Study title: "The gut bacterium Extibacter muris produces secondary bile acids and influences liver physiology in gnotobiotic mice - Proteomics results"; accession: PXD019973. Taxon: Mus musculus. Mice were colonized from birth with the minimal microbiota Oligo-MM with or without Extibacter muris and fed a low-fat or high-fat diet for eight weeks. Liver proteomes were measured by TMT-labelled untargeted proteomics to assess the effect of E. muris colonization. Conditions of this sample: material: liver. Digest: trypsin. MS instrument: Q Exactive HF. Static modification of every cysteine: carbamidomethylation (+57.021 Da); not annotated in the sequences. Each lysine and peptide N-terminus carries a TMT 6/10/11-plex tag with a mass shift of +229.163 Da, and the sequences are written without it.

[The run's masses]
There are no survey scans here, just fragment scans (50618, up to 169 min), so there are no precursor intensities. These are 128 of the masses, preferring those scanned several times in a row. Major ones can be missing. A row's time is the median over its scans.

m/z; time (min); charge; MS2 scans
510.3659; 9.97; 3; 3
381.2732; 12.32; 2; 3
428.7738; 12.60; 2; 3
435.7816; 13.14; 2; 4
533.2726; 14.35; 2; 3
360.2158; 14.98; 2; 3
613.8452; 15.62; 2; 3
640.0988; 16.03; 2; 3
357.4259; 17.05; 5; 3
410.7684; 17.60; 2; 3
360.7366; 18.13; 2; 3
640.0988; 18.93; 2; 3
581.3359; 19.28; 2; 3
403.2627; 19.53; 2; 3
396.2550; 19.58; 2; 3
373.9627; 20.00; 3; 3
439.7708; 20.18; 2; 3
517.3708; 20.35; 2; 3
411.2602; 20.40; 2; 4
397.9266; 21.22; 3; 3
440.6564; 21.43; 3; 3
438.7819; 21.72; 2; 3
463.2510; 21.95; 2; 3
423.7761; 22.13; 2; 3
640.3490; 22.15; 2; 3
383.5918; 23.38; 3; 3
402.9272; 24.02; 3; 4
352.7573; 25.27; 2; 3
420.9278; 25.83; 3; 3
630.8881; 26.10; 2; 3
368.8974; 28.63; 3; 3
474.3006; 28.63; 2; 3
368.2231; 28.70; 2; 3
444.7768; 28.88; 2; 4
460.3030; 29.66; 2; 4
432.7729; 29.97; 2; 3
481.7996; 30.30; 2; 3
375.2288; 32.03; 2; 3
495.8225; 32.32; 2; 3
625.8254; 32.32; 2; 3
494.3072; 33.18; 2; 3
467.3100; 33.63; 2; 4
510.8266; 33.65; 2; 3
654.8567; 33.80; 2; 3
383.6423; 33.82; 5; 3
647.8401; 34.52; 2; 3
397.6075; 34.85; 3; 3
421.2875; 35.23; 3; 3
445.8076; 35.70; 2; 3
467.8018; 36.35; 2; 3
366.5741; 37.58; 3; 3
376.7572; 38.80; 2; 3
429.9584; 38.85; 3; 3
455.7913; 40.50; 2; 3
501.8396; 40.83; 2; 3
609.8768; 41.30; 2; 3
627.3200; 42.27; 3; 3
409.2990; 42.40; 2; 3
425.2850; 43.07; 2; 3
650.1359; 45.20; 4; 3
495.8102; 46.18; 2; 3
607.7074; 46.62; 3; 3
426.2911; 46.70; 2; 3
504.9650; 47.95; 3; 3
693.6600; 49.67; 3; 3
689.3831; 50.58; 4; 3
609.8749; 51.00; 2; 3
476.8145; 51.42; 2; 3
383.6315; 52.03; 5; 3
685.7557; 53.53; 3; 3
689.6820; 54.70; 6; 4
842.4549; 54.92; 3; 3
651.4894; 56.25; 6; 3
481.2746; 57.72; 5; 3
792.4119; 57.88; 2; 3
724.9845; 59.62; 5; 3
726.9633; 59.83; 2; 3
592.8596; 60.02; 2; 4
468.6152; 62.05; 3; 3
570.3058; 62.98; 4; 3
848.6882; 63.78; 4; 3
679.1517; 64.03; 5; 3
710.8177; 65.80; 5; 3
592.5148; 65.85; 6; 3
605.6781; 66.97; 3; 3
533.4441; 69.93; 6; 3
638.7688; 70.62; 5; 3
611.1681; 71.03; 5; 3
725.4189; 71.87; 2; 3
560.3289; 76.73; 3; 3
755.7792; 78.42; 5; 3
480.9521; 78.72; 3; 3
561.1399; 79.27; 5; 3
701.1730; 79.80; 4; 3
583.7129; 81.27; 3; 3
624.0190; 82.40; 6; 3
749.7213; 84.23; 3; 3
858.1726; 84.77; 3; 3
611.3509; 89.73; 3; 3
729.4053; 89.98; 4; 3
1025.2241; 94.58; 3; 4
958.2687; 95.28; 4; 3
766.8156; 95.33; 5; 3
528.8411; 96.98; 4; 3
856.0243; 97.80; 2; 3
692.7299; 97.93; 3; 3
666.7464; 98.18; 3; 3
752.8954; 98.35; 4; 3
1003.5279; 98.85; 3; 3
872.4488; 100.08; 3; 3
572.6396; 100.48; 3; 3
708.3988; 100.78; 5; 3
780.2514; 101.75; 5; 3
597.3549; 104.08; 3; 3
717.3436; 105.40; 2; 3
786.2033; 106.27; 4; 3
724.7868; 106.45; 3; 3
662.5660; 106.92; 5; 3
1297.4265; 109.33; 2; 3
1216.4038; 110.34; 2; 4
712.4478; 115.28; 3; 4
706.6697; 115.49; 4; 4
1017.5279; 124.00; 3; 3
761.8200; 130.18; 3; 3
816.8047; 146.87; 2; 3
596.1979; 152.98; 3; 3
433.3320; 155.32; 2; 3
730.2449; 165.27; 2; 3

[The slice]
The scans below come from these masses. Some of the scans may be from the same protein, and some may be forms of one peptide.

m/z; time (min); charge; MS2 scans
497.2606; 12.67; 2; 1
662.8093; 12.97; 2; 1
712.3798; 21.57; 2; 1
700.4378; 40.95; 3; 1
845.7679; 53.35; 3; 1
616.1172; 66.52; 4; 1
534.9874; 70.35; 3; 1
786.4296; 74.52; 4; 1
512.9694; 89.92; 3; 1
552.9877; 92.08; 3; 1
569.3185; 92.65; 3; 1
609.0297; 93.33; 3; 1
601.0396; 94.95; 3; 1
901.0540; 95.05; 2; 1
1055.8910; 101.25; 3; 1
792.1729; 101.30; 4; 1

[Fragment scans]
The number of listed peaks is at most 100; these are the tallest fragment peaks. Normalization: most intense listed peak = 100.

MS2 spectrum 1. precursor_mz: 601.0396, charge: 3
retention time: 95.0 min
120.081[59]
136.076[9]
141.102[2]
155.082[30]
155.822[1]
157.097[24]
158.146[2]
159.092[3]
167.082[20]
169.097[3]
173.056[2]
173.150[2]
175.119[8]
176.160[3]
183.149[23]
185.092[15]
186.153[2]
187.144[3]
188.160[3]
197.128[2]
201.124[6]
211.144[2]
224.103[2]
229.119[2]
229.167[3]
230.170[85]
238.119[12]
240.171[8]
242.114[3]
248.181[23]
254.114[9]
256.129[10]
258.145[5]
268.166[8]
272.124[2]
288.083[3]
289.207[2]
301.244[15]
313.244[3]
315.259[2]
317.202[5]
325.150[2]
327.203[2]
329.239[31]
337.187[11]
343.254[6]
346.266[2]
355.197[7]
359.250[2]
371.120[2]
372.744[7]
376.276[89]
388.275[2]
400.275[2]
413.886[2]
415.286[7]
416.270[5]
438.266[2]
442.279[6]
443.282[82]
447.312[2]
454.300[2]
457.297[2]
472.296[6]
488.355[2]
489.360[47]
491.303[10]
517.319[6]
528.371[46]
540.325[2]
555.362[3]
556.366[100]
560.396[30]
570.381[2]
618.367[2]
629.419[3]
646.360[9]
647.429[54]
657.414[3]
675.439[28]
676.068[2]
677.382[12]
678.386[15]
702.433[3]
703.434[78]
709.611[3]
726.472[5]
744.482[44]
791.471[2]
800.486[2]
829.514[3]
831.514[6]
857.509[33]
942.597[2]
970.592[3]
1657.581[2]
Peptide call: VNLFPGLSPSALK [high, 99%]
What each peak is:
| m/z | ion |
|---|---|
| 120.081 | Imm-F |
| 155.082 | PG internal |
| 157.097 | SP-CO internal |
| 167.082 | SP-H2O internal |
| 185.092 | SP internal |
| 201.124 | LS internal |
| 230.170 | whole tag |
| 238.119 | PSA-H2O internal |
| 254.114 | SPS-H2O internal |
| 256.129 | PSA internal |
| 258.145 | GLS internal |
| 268.166 | PGL internal |
| 272.124 | SPS internal |
| 301.244 | a1 |
| 329.239 | b1 |
| 355.197 | PGLS internal |
| 359.250 | y1-NH3 |
| 372.744 | y5++ |
| 376.276 | y1 |
| 415.286 | a2 |
| 443.282 | b2 |
| 489.360 | y2 |
| 528.371 | a3 |
| 556.366 | b3 |
| 560.396 | y3 |
| 629.419 | y4-H2O |
| 647.429 | y4 |
| 675.439 | a4 |
| 703.434 | b4 |
| 726.472 | y5-H2O |
| 744.482 | y5 |
| 800.486 | b5 |
| 829.514 | a6 |
| 831.514 | y6 |
| 857.509 | b6 |
| 942.597 | a7 |
| 970.592 | b7 |

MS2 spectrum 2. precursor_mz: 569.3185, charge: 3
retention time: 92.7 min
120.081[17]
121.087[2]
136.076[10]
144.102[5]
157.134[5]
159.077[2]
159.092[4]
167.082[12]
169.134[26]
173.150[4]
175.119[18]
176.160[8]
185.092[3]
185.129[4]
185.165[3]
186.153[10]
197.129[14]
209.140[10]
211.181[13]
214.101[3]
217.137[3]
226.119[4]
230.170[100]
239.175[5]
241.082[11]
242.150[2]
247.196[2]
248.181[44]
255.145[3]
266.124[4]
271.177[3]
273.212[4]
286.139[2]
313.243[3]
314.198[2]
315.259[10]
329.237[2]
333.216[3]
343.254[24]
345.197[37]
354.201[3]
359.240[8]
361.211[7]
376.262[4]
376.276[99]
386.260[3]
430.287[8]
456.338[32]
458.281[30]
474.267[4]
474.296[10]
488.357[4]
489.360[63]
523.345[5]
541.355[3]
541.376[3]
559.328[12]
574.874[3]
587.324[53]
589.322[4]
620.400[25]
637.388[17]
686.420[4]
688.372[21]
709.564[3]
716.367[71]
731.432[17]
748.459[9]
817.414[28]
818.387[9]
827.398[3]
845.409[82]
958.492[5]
Peptide call: DLEEEIQMLK [high, 99%]
What each peak is:
| m/z | ion |
|---|---|
| 230.170 | whole tag |
| 242.150 | IQ internal |
| 345.197 | b1 |
| 376.276 | y1 |
| 430.287 | a2 |
| 458.281 | b2 |
| 489.360 | y2 |
| 559.328 | a3 |
| 587.324 | b3 |
| 620.400 | y3 |
| 688.372 | a4 |
| 716.367 | b4 |
| 731.432 | y4-NH3 |
| 748.459 | y4 |
| 817.414 | a5 |
| 827.398 | b5-H2O |
| 845.409 | b5 |
| 958.492 | b6 |

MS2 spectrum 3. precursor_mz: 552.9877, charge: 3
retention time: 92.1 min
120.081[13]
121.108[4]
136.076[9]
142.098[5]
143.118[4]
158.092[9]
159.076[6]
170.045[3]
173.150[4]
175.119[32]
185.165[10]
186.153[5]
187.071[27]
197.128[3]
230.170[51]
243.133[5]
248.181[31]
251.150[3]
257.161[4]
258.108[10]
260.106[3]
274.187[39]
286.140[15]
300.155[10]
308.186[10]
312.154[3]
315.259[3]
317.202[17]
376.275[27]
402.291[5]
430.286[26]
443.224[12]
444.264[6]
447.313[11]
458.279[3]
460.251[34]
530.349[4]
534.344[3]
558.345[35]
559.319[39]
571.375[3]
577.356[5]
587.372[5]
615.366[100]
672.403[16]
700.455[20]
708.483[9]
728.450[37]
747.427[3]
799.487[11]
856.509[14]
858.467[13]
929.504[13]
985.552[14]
Peptide call: SLQGLAGEIVGEVR [high, 99%]
What each peak is:
| m/z | ion |
|---|---|
| 158.092 | y1-NH3 |
| 159.076 | GE-CO internal |
| 175.119 | y1 |
| 187.071 | GE internal |
| 230.170 | whole tag |
| 243.133 | EI internal |
| 257.161 | y2-NH3 |
| 258.108 | AGE internal |
| 274.187 | y2 |
| 286.140 | VGE internal |
| 300.155 | GEI internal |
| 317.202 | b1 |
| 402.291 | a2 |
| 430.286 | b2 |
| 443.224 | y4-NH3 |
| 460.251 | y4 |
| 530.349 | a3 |
| 558.345 | b3 |
| 559.319 | y5 |
| 587.372 | a4 |
| 615.366 | b4 |
| 672.403 | y6 |
| 700.455 | a5 |
| 728.450 | b5 |
| 799.487 | b6 |
| 856.509 | b7 |
| 858.467 | y8 |
| 929.504 | y9 |
| 985.552 | b8 |

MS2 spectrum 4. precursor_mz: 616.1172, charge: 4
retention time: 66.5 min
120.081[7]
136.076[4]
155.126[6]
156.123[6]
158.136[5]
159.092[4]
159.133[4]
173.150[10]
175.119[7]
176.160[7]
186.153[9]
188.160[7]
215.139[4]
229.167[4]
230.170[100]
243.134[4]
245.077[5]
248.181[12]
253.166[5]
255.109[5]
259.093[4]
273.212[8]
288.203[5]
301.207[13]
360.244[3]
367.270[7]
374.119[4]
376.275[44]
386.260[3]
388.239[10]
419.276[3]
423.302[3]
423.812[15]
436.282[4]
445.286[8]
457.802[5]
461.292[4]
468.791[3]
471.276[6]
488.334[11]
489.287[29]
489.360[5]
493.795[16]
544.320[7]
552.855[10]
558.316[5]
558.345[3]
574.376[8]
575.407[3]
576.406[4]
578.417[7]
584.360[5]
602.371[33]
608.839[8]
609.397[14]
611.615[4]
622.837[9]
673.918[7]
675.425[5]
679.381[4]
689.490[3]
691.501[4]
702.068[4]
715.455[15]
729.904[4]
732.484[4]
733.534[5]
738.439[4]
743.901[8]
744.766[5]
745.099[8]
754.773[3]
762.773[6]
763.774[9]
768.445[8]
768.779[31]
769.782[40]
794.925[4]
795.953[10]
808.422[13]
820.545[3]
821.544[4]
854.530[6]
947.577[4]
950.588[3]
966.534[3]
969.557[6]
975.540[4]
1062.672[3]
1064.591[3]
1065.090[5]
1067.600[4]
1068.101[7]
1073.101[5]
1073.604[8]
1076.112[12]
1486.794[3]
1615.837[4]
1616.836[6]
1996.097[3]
Peptide call: ASTLLRDEELEEIKK [high, 99%]
What each peak is:
| m/z | ion |
|---|---|
| 230.170 | whole tag |
| 273.212 | a1 |
| 301.207 | b1 |
| 360.244 | a2 |
| 367.270 | y2++ |
| 374.119 | DEE internal |
| 376.275 | y1 |
| 388.239 | b2 |
| 423.812 | y3++ |
| 436.282 | b6++ |
| 461.292 | a3 |
| 471.276 | b3-H2O |
| 488.334 | y4++ |
| 489.287 | b3 |
| 493.795 | b7++ |
| 552.855 | y5++ |
| 558.316 | b8++ |
| 574.376 | a4 |
| 584.360 | b4-H2O |
| 602.371 | b4 |
| 609.397 | y6++ |
| 611.615 | parent-H2O++++ |
| 622.837 | b9++ |
| 673.918 | y7++ |
| 679.381 | b10++ |
| 715.455 | b5 |
| 733.534 | y2 |
| 738.439 | y8++ |
| 743.901 | b11++ |
| 795.953 | y9++ |
| 808.422 | b12++ |
| 854.530 | b6-NH3 |
| 969.557 | b7-NH3 |
| 1486.794 | b11 |
| 1615.837 | b12 |
| 1616.836 | b12 isotope |

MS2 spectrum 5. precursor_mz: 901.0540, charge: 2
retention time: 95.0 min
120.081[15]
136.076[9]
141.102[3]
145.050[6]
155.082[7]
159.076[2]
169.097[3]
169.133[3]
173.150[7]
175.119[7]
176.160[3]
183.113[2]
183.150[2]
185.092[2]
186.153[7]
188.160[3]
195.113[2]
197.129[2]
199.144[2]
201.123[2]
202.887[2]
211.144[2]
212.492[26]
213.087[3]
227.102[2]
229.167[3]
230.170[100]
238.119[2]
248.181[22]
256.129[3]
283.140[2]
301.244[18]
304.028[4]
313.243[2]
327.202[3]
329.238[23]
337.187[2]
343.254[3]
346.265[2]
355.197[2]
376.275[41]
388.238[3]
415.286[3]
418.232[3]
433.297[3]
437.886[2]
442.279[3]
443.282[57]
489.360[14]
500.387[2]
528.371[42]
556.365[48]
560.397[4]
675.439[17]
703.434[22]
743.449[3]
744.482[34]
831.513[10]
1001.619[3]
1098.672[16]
Same neutral mass as scan 1, at another charge and at about the same time. The peaks in common include scan 1's b2, b3, b4, y1, y2, y3, y5 and y6.
Peptide call: VNLFPGLSPSALK [high, 99%]
What each peak is:
| m/z | ion |
|---|---|
| 120.081 | Imm-F |
| 155.082 | PG internal |
| 159.076 | SA internal |
| 183.113 | LS-H2O internal |
| 185.092 | SP internal |
| 201.123 | LS internal |
| 230.170 | whole tag |
| 238.119 | PSA-H2O internal |
| 256.129 | PSA internal |
| 301.244 | a1 |
| 329.238 | b1 |
| 355.197 | PGLS internal |
| 376.275 | y1 |
| 415.286 | a2 |
| 443.282 | b2 |
| 489.360 | y2 |
| 528.371 | a3 |
| 556.365 | b3 |
| 560.397 | y3 |
| 675.439 | a4 |
| 703.434 | b4 |
| 744.482 | y5 |
| 831.513 | y6 |
| 1001.619 | y8 |
| 1098.672 | y9 |

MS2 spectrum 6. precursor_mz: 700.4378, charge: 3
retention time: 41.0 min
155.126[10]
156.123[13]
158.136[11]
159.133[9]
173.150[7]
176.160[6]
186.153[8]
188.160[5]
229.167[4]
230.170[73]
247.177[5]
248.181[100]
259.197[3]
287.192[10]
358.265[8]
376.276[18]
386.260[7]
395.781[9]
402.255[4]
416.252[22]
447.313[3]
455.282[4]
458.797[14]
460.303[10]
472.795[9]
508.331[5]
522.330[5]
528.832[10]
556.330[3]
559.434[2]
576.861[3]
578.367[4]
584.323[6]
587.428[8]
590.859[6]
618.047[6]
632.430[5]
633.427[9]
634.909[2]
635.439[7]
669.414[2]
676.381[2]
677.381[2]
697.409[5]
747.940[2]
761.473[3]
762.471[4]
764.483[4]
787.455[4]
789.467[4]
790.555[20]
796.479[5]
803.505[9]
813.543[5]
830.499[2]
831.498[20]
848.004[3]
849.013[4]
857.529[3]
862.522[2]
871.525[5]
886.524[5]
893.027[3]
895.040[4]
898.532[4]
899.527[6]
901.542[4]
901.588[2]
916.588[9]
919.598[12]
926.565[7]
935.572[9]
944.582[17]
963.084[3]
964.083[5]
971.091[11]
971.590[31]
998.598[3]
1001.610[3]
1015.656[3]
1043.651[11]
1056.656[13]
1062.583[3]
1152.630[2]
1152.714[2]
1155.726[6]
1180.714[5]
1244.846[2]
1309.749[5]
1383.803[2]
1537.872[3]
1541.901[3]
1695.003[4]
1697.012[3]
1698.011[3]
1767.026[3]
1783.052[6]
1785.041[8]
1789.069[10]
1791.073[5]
Peptide call: none found

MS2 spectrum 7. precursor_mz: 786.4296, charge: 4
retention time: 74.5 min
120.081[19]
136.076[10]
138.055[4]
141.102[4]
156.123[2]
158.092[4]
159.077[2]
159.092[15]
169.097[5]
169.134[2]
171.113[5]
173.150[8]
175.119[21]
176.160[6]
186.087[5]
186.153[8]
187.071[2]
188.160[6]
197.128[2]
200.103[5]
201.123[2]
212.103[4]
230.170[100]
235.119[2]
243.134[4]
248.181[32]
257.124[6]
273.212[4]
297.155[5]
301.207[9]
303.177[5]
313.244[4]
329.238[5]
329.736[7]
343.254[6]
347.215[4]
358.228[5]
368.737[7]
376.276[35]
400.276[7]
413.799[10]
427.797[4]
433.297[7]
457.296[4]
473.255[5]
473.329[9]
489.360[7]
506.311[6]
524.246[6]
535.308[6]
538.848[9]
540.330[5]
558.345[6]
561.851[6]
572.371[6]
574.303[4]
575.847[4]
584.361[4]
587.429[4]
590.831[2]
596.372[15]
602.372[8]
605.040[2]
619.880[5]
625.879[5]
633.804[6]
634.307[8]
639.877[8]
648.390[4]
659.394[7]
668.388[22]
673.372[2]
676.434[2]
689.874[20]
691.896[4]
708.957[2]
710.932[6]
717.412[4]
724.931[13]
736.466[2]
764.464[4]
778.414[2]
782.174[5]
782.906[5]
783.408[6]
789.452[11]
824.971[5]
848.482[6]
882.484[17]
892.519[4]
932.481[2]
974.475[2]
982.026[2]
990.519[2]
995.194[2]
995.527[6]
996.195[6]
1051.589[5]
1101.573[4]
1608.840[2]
Peptide call: AVGRPAQLGAQGLEADAQQWEFGKR picked at isotope +1 [high, 99%]
What each peak is:
| m/z | ion |
|---|---|
| 120.081 | Imm-F |
| 158.092 | y1-NH3 |
| 159.092 | Imm-W |
| 175.119 | y1 |
| 230.170 | whole tag |
| 257.124 | GAQ internal |
| 273.212 | a1 |
| 297.155 | PAQ internal |
| 301.207 | b1 |
| 347.215 | b5-NH3++ |
| 368.737 | y4++ |
| 400.276 | b2 |
| 457.296 | b3 |
| 540.330 | b9++ |
| 572.371 | y3-NH3 |
| 575.847 | b10++ |
| 596.372 | b4-NH3 |
| 639.877 | b11++ |
| 668.388 | b12++ |
| 689.874 | y9++ |
| 724.931 | b13++ |
| 736.466 | y4 |
| 764.464 | b6-NH3 |
| 782.906 | y11++ |
| 783.408 | y11++ isotope |
| 789.452 | b14++ |
| 824.971 | b15++ |
| 848.482 | y5-NH3 |
| 882.484 | b16++ |
| 892.519 | b7-NH3 |
| 932.481 | y14++ |
| 982.026 | b18++ |
| 1051.589 | y6 |

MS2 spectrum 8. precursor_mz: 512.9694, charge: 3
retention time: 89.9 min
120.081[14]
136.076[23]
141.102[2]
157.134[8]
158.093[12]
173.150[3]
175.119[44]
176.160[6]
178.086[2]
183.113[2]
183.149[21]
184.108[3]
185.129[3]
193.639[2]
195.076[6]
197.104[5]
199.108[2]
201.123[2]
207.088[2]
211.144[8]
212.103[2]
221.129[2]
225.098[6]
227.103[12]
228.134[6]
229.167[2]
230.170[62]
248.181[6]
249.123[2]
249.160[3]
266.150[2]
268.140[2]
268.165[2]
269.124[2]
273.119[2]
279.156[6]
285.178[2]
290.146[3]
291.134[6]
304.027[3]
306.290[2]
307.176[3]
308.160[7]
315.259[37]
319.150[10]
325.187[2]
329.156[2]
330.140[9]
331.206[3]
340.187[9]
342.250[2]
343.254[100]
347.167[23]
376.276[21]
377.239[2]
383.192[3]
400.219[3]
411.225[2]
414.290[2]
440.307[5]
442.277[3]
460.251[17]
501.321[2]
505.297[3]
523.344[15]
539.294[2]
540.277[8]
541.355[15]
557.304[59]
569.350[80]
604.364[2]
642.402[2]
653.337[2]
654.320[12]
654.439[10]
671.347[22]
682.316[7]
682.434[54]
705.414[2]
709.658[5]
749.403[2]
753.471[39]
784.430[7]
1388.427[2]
Peptide call: IPELAINPLGDR [high, 99%]
What each peak is:
| m/z | ion |
|---|---|
| 157.134 | LA-CO internal |
| 158.093 | y1-NH3 |
| 175.119 | y1 |
| 183.149 | PL-CO internal |
| 184.108 | NP-CO internal |
| 185.129 | LA internal |
| 199.108 | PE-CO internal |
| 211.144 | PL internal |
| 212.103 | NP internal |
| 227.103 | PE internal |
| 228.134 | IN internal |
| 230.170 | whole tag |
| 268.165 | PLG internal |
| 273.119 | y2-NH3 |
| 279.156 | y5++ |
| 290.146 | y2 |
| 315.259 | a1 |
| 325.187 | INP internal |
| 329.156 | y3-H2O |
| 330.140 | y3-NH3 |
| 340.187 | PEL internal |
| 343.254 | b1 |
| 347.167 | y3 |
| 383.192 | PLGD internal |
| 411.225 | PELA internal |
| 440.307 | b2 |
| 460.251 | y4 |
| 539.294 | y5-H2O |
| 540.277 | y5-NH3 |
| 541.355 | a3 |
| 557.304 | y5 |
| 569.350 | b3 |
| 653.337 | y6-H2O |
| 654.320 | y6-NH3 |
| 654.439 | a4 |
| 671.347 | y6 |
| 682.434 | b4 |
| 753.471 | b5 |
| 784.430 | y7 |

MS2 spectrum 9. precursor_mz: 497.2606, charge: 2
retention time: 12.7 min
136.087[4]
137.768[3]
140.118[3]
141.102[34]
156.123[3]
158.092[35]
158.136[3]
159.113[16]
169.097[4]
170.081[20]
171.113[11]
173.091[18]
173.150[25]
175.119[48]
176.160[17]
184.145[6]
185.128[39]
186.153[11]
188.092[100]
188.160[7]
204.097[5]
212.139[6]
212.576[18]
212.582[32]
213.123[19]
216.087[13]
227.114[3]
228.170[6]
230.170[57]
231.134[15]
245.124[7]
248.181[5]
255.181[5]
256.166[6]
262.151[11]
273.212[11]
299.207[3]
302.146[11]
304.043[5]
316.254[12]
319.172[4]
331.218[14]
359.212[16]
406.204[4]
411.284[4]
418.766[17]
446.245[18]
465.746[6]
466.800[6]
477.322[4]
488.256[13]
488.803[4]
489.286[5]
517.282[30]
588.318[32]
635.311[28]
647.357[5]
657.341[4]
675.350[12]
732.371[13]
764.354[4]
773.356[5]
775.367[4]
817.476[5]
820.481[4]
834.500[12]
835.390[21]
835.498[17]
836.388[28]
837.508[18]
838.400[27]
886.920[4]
Peptide call: ESAASGSR [high, 99%]
What each peak is:
| m/z | ion |
|---|---|
| 158.092 | y1-NH3 |
| 175.119 | y1 |
| 230.170 | whole tag |
| 245.124 | y2-NH3 |
| 262.151 | y2 |
| 302.146 | y3-NH3 |
| 319.172 | y3 |
| 331.218 | a1 |
| 359.212 | b1 |
| 406.204 | y4 |
| 446.245 | b2 |
| 488.256 | parent-H2O++ |
| 489.286 | a3 |
| 517.282 | b3 |
| 588.318 | b4 |
| 635.311 | y7 |
| 647.357 | a5 |
| 657.341 | b5-H2O |
| 675.350 | b5 |
| 732.371 | b6 |

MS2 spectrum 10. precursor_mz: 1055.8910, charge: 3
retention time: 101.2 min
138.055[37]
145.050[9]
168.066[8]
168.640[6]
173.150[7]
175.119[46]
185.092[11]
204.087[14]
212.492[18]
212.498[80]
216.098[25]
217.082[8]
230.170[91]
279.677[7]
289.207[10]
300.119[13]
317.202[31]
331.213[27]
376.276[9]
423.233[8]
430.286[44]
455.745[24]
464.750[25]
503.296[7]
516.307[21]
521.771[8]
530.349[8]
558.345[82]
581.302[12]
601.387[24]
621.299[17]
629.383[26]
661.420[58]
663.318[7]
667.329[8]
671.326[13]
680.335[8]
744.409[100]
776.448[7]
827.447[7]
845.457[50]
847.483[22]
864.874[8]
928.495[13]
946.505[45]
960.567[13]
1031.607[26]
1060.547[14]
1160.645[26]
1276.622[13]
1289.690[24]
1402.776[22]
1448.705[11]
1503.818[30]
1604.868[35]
Peptide call: SLQADTTNTDTALTTLEEALADKER [high, 99%]
What each peak is:
| m/z | ion |
|---|---|
| 175.119 | y1 |
| 216.098 | TN internal |
| 217.082 | DT internal |
| 230.170 | whole tag |
| 289.207 | a1 |
| 317.202 | b1 |
| 331.213 | y3++ |
| 430.286 | b2 |
| 516.307 | y7++ |
| 530.349 | a3 |
| 558.345 | b3 |
| 601.387 | a4 |
| 629.383 | b4 |
| 661.420 | y3 |
| 744.409 | b5 |
| 776.448 | y4 |
| 827.447 | b6-H2O |
| 845.457 | b6 |
| 847.483 | y5 |
| 928.495 | b7-H2O |
| 946.505 | b7 |
| 960.567 | y6 |
| 1031.607 | y7 |
| 1060.547 | b8 |
| 1160.645 | y8 |
| 1276.622 | b10 |
| 1289.690 | y9 |
| 1402.776 | y10 |
| 1448.705 | b12 |
| 1503.818 | y11 |
| 1604.868 | y12 |

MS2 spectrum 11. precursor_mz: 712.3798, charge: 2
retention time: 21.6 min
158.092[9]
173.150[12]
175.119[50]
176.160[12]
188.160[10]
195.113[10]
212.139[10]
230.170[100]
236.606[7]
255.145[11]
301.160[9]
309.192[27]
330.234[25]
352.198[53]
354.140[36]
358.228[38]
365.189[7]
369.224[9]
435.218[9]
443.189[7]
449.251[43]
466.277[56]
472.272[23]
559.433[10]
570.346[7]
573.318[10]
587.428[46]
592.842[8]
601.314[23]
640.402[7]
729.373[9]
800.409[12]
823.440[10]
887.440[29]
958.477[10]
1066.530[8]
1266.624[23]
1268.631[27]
Peptide call: QNEQASAPPPR [high, 99%]
What each peak is:
| m/z | ion |
|---|---|
| 158.092 | y1-NH3 |
| 175.119 | y1 |
| 195.113 | PP internal |
| 230.170 | whole tag |
| 255.145 | y2-NH3 |
| 330.234 | a1 |
| 352.198 | y3-NH3 |
| 358.228 | b1 |
| 369.224 | y3 |
| 443.189 | NEQA internal |
| 449.251 | y4-NH3 |
| 466.277 | y4 |
| 472.272 | b2 |
| 573.318 | a3 |
| 601.314 | b3 |
| 729.373 | b4 |
| 800.409 | b5 |
| 823.440 | y8 |
| 887.440 | b6 |
| 958.477 | b7 |
| 1066.530 | y10 |

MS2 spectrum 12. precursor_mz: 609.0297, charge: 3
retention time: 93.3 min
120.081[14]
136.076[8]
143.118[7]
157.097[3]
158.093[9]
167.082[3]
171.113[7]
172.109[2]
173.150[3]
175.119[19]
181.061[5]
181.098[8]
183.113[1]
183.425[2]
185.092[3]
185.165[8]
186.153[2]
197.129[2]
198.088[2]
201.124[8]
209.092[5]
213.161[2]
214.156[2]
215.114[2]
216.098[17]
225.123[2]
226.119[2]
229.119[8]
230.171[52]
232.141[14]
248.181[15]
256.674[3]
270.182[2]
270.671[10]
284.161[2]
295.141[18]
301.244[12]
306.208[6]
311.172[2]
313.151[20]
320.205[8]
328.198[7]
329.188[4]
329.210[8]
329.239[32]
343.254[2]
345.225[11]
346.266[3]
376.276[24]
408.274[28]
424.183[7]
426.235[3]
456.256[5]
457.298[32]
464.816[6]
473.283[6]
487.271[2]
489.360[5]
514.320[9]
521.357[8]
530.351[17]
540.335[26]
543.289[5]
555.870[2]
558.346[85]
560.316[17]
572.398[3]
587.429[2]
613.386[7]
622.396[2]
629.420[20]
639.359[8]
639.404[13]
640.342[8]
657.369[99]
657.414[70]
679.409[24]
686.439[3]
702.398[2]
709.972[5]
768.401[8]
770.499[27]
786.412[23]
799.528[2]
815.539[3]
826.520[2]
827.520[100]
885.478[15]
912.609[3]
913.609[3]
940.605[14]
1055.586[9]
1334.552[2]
Peptide call: VQTVLGLVEPSQLGR [high, 99%]
What each peak is:
| m/z | ion |
|---|---|
| 143.118 | LG-CO internal |
| 157.097 | PS-CO internal |
| 158.093 | y1-NH3 |
| 167.082 | PS-H2O internal |
| 171.113 | LG internal |
| 175.119 | y1 |
| 183.113 | TV-H2O internal |
| 185.092 | PS internal |
| 185.165 | VL-CO internal |
| 198.088 | SQ-H2O internal |
| 201.124 | TV internal |
| 213.161 | VL internal |
| 215.114 | y2-NH3 |
| 216.098 | SQ internal |
| 229.119 | VE internal |
| 230.171 | whole tag |
| 232.141 | y2 |
| 270.182 | VLG internal |
| 295.141 | PSQ-H2O internal |
| 301.244 | a1 |
| 313.151 | PSQ internal |
| 328.198 | y3-NH3 |
| 329.188 | y6++ |
| 329.239 | b1 |
| 345.225 | y3 |
| 426.235 | PSQL internal |
| 456.256 | y4-NH3 |
| 457.298 | b2 |
| 473.283 | y4 |
| 530.351 | a3 |
| 540.335 | b3-H2O |
| 543.289 | y5-NH3 |
| 558.346 | b3 |
| 560.316 | y5 |
| 629.420 | a4 |
| 639.359 | y6-H2O |
| 639.404 | b4-H2O |
| 640.342 | y6-NH3 |
| 657.369 | y6 |
| 657.414 | b4 |
| 768.401 | y7-H2O |
| 770.499 | b5 |
| 786.412 | y7 |
| 799.528 | a6 |
| 827.520 | b6 |
| 885.478 | y8 |
| 912.609 | a7 |
| 913.609 | a7 isotope |
| 940.605 | b7 |
| 1055.586 | y10 |

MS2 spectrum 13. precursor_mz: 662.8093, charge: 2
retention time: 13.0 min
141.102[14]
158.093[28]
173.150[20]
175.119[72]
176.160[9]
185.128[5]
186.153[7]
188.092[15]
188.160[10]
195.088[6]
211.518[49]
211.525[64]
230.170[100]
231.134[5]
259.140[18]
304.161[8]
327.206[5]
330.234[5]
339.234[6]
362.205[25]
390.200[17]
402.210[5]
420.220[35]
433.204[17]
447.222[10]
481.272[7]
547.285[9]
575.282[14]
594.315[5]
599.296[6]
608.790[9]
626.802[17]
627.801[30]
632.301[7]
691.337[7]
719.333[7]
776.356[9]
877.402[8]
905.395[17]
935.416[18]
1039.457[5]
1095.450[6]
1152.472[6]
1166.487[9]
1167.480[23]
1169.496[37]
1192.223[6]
Peptide call: CGQGSGEGSTR [high, 99%]
What each peak is:
| m/z | ion |
|---|---|
| 158.093 | y1-NH3 |
| 175.119 | y1 |
| 230.170 | whole tag |
| 259.140 | y2-NH3 |
| 362.205 | a1 |
| 390.200 | b1 |
| 402.210 | y4-H2O |
| 420.220 | y4 |
| 447.222 | b2 |
| 547.285 | a3 |
| 575.282 | b3 |
| 632.301 | b4 |
| 691.337 | a5 |
| 719.333 | b5 |
| 776.356 | b6 |
| 877.402 | a7 |
| 905.395 | b7 |
| 935.416 | y10 |

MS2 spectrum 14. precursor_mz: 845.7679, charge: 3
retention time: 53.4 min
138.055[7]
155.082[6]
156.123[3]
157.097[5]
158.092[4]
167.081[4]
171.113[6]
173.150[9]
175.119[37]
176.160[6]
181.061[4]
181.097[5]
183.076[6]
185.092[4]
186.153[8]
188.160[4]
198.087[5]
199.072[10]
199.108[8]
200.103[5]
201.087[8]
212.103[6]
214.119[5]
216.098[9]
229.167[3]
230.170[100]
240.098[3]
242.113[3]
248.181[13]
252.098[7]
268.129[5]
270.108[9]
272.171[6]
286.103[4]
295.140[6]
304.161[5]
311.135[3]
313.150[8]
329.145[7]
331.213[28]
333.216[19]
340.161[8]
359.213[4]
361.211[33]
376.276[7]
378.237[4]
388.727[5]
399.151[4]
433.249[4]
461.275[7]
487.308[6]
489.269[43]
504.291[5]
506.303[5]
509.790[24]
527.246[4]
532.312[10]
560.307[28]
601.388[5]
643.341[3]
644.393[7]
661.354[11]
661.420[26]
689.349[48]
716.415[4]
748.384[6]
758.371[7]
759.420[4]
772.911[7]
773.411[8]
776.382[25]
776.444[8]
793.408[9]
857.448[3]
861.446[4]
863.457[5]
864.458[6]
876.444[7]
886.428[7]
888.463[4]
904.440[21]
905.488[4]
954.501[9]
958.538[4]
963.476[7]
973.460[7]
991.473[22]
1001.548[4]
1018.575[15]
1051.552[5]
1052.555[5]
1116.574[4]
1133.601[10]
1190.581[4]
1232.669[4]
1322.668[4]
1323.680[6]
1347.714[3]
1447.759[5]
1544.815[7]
Peptide call: MQAESQSPTNVDLEDKER [high, 99%]
What each peak is:
| m/z | ion |
|---|---|
| 157.097 | SP-CO internal |
| 158.092 | y1-NH3 |
| 167.081 | SP-H2O internal |
| 171.113 | PT-CO internal |
| 175.119 | y1 |
| 181.097 | PT-H2O internal |
| 183.076 | AE-H2O internal |
| 185.092 | SP internal |
| 198.087 | SQ-H2O internal |
| 199.108 | PT internal |
| 200.103 | QA internal |
| 201.087 | AE internal |
| 214.119 | NV internal |
| 216.098 | SQ internal |
| 230.170 | whole tag |
| 295.140 | QSP-H2O internal |
| 304.161 | y2 |
| 311.135 | QAE-H2O internal |
| 313.150 | QSP internal |
| 329.145 | QAE internal |
| 331.213 | y3++ |
| 333.216 | a1 |
| 361.211 | b1 |
| 388.727 | y4++ |
| 461.275 | a2 |
| 487.308 | KE internal |
| 489.269 | b2 |
| 509.790 | y6++ |
| 527.246 | PTNVD internal |
| 532.312 | a3 |
| 560.307 | b3 |
| 644.393 | y3-NH3 |
| 661.354 | a4 |
| 661.420 | y3 |
| 689.349 | b4 |
| 748.384 | a5 |
| 758.371 | b5-H2O |
| 759.420 | y4-NH3 |
| 772.911 | y11++ |
| 773.411 | y11++ isotope |
| 776.382 | b5 |
| 776.444 | y4 |
| 876.444 | a6 |
| 886.428 | b6-H2O |
| 888.463 | y5-NH3 |
| 904.440 | b6 |
| 905.488 | y5 |
| 963.476 | a7 |
| 973.460 | b7-H2O |
| 991.473 | b7 |
| 1001.548 | y6-NH3 |
| 1018.575 | y6 |
| 1116.574 | b16++ |
| 1133.601 | y7 |
| 1232.669 | y8 |
| 1447.759 | y10 |
| 1544.815 | y11 |

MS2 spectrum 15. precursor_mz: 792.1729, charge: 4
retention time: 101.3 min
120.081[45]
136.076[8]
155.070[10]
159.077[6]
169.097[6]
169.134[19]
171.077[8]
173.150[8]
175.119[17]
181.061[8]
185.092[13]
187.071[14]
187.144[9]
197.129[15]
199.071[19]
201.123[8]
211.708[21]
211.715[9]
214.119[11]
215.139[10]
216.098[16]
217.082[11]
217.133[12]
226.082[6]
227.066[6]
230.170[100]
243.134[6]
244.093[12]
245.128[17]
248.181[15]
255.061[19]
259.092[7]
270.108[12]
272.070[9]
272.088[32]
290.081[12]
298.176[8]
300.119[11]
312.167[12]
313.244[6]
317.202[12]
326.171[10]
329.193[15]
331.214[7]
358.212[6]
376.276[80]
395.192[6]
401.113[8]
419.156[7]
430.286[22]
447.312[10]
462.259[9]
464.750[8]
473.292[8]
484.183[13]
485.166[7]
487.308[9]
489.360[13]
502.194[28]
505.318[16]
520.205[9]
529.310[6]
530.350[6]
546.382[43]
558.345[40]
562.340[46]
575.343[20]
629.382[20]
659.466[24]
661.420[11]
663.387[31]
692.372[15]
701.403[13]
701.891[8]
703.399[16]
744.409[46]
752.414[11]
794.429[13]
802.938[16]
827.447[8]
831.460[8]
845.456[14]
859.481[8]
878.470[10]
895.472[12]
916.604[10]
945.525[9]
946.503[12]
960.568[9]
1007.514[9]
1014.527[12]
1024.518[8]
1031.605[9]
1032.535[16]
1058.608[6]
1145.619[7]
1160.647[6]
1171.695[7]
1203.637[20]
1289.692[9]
Same neutral mass as scan 10, at another charge and at about the same time. Shared peaks include that scan's b7, y1, y3, y3++, y6, y7, y8 and y9.
Peptide call: SLQADTTNTDTALTTLEEALADKER [fairly high, 90%]
What each peak is:
| m/z | ion |
|---|---|
| 175.119 | y1 |
| 230.170 | whole tag |
| 317.202 | b1 |
| 331.214 | y3++ |
| 430.286 | b2 |
| 530.350 | a3 |
| 558.345 | b3 |
| 629.382 | b4 |
| 661.420 | y3 |
| 701.891 | y10++ |
| 744.409 | b5 |
| 752.414 | y11++ |
| 794.429 | y12-NH3++ |
| 802.938 | y12++ |
| 827.447 | b6-H2O |
| 845.456 | b6 |
| 859.481 | y13++ |
| 945.525 | y15++ |
| 946.503 | b7 |
| 960.568 | y6 |
| 1031.605 | y7 |
| 1160.647 | y8 |
| 1289.692 | y9 |

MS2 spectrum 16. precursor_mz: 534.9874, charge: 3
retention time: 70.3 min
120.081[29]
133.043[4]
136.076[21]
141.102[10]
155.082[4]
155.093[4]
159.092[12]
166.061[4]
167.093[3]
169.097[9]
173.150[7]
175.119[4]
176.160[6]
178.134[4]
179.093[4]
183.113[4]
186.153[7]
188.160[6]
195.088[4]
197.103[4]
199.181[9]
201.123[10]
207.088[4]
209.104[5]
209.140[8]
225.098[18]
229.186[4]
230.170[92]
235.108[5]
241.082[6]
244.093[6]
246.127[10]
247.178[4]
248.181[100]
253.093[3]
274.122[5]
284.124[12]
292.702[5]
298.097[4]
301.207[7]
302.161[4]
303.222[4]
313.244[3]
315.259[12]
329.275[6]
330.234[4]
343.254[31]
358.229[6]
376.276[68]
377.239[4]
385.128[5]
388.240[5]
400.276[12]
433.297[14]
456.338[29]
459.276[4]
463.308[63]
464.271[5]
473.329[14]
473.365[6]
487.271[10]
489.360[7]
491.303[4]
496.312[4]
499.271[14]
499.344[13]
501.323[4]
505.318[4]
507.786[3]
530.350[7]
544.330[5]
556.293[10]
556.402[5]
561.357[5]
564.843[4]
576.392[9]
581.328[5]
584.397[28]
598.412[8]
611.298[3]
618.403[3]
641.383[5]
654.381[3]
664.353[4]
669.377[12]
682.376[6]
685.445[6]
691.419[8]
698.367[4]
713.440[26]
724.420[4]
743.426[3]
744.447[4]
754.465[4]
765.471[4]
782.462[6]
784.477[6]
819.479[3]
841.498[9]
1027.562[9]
Peptide call: ILQEAGADISK [high, 99%]
What each peak is:
| m/z | ion |
|---|---|
| 230.170 | whole tag |
| 244.093 | GAD internal |
| 315.259 | a1 |
| 343.254 | b1 |
| 376.276 | y1 |
| 456.338 | b2 |
| 463.308 | y2 |
| 556.402 | a3 |
| 576.392 | y3 |
| 584.397 | b3 |
| 685.445 | a4 |
| 691.419 | y4 |
| 713.440 | b4 |
| 744.447 | y5-H2O |
| 784.477 | b5 |
| 819.479 | y6 |
| 841.498 | b6 |
| 1027.562 | b8 |

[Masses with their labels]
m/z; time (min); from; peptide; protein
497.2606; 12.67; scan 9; ESAASGSR; Tnks1bp1
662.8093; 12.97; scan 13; CGQGSGEGSTR; Tnks1bp1
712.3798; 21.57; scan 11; QNEQASAPPPR; Tnks1bp1
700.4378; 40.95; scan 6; unlabelled; -
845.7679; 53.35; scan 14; MQAESQSPTNVDLEDKER; Tnks1bp1
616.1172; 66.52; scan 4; ASTLLRDEELEEIKK; Chp1
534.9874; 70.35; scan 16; ILQEAGADISK; Pter
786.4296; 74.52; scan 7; AVGRPAQLGAQGLEADAQQWEFGKR picked at isotope +1; Tnks1bp1
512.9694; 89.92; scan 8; IPELAINPLGDR; Chp1
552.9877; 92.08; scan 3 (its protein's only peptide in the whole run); SLQGLAGEIVGEVR; Rmdn3 (rests on one peptide)
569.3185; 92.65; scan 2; DLEEEIQMLK; Erc1
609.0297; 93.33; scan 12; VQTVLGLVEPSQLGR; Pter
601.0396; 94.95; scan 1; VNLFPGLSPSALK; Tnks1bp1
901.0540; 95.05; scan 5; VNLFPGLSPSALK; Tnks1bp1
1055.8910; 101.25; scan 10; SLQADTTNTDTALTTLEEALADKER; Erc1
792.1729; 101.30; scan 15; SLQADTTNTDTALTTLEEALADKER; Erc1

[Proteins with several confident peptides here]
- Scans 1, 5, 7, 9, 11, 13 and 14: 6 peptides of 182 kDa tankyrase-1-binding protein (Tnks1bp1, P58871). These scans cover residues 779-789, 819-843, 1057-1074, 1462-1469, 1523-1533 and 1636-1648 of its 1720 residues.
- Scans 2, 10 and 15: 2 peptides of ELKS/Rab6-interacting/CAST family member 1 (Erc1, Q99MI1). These scans cover residues 400-409 and 603-627 of its 1120 residues.
- Scans 4 and 8: 2 peptides of Calcineurin B homologous protein 1 (Chp1, P61022). These scans cover residues 5-19 and 54-65 of its 195 residues.
- Scans 12 and 16: 2 peptides of N-acetyltaurine hydrolase (Pter, Q60866). These scans cover residues 8-22 and 215-225 of its 349 residues.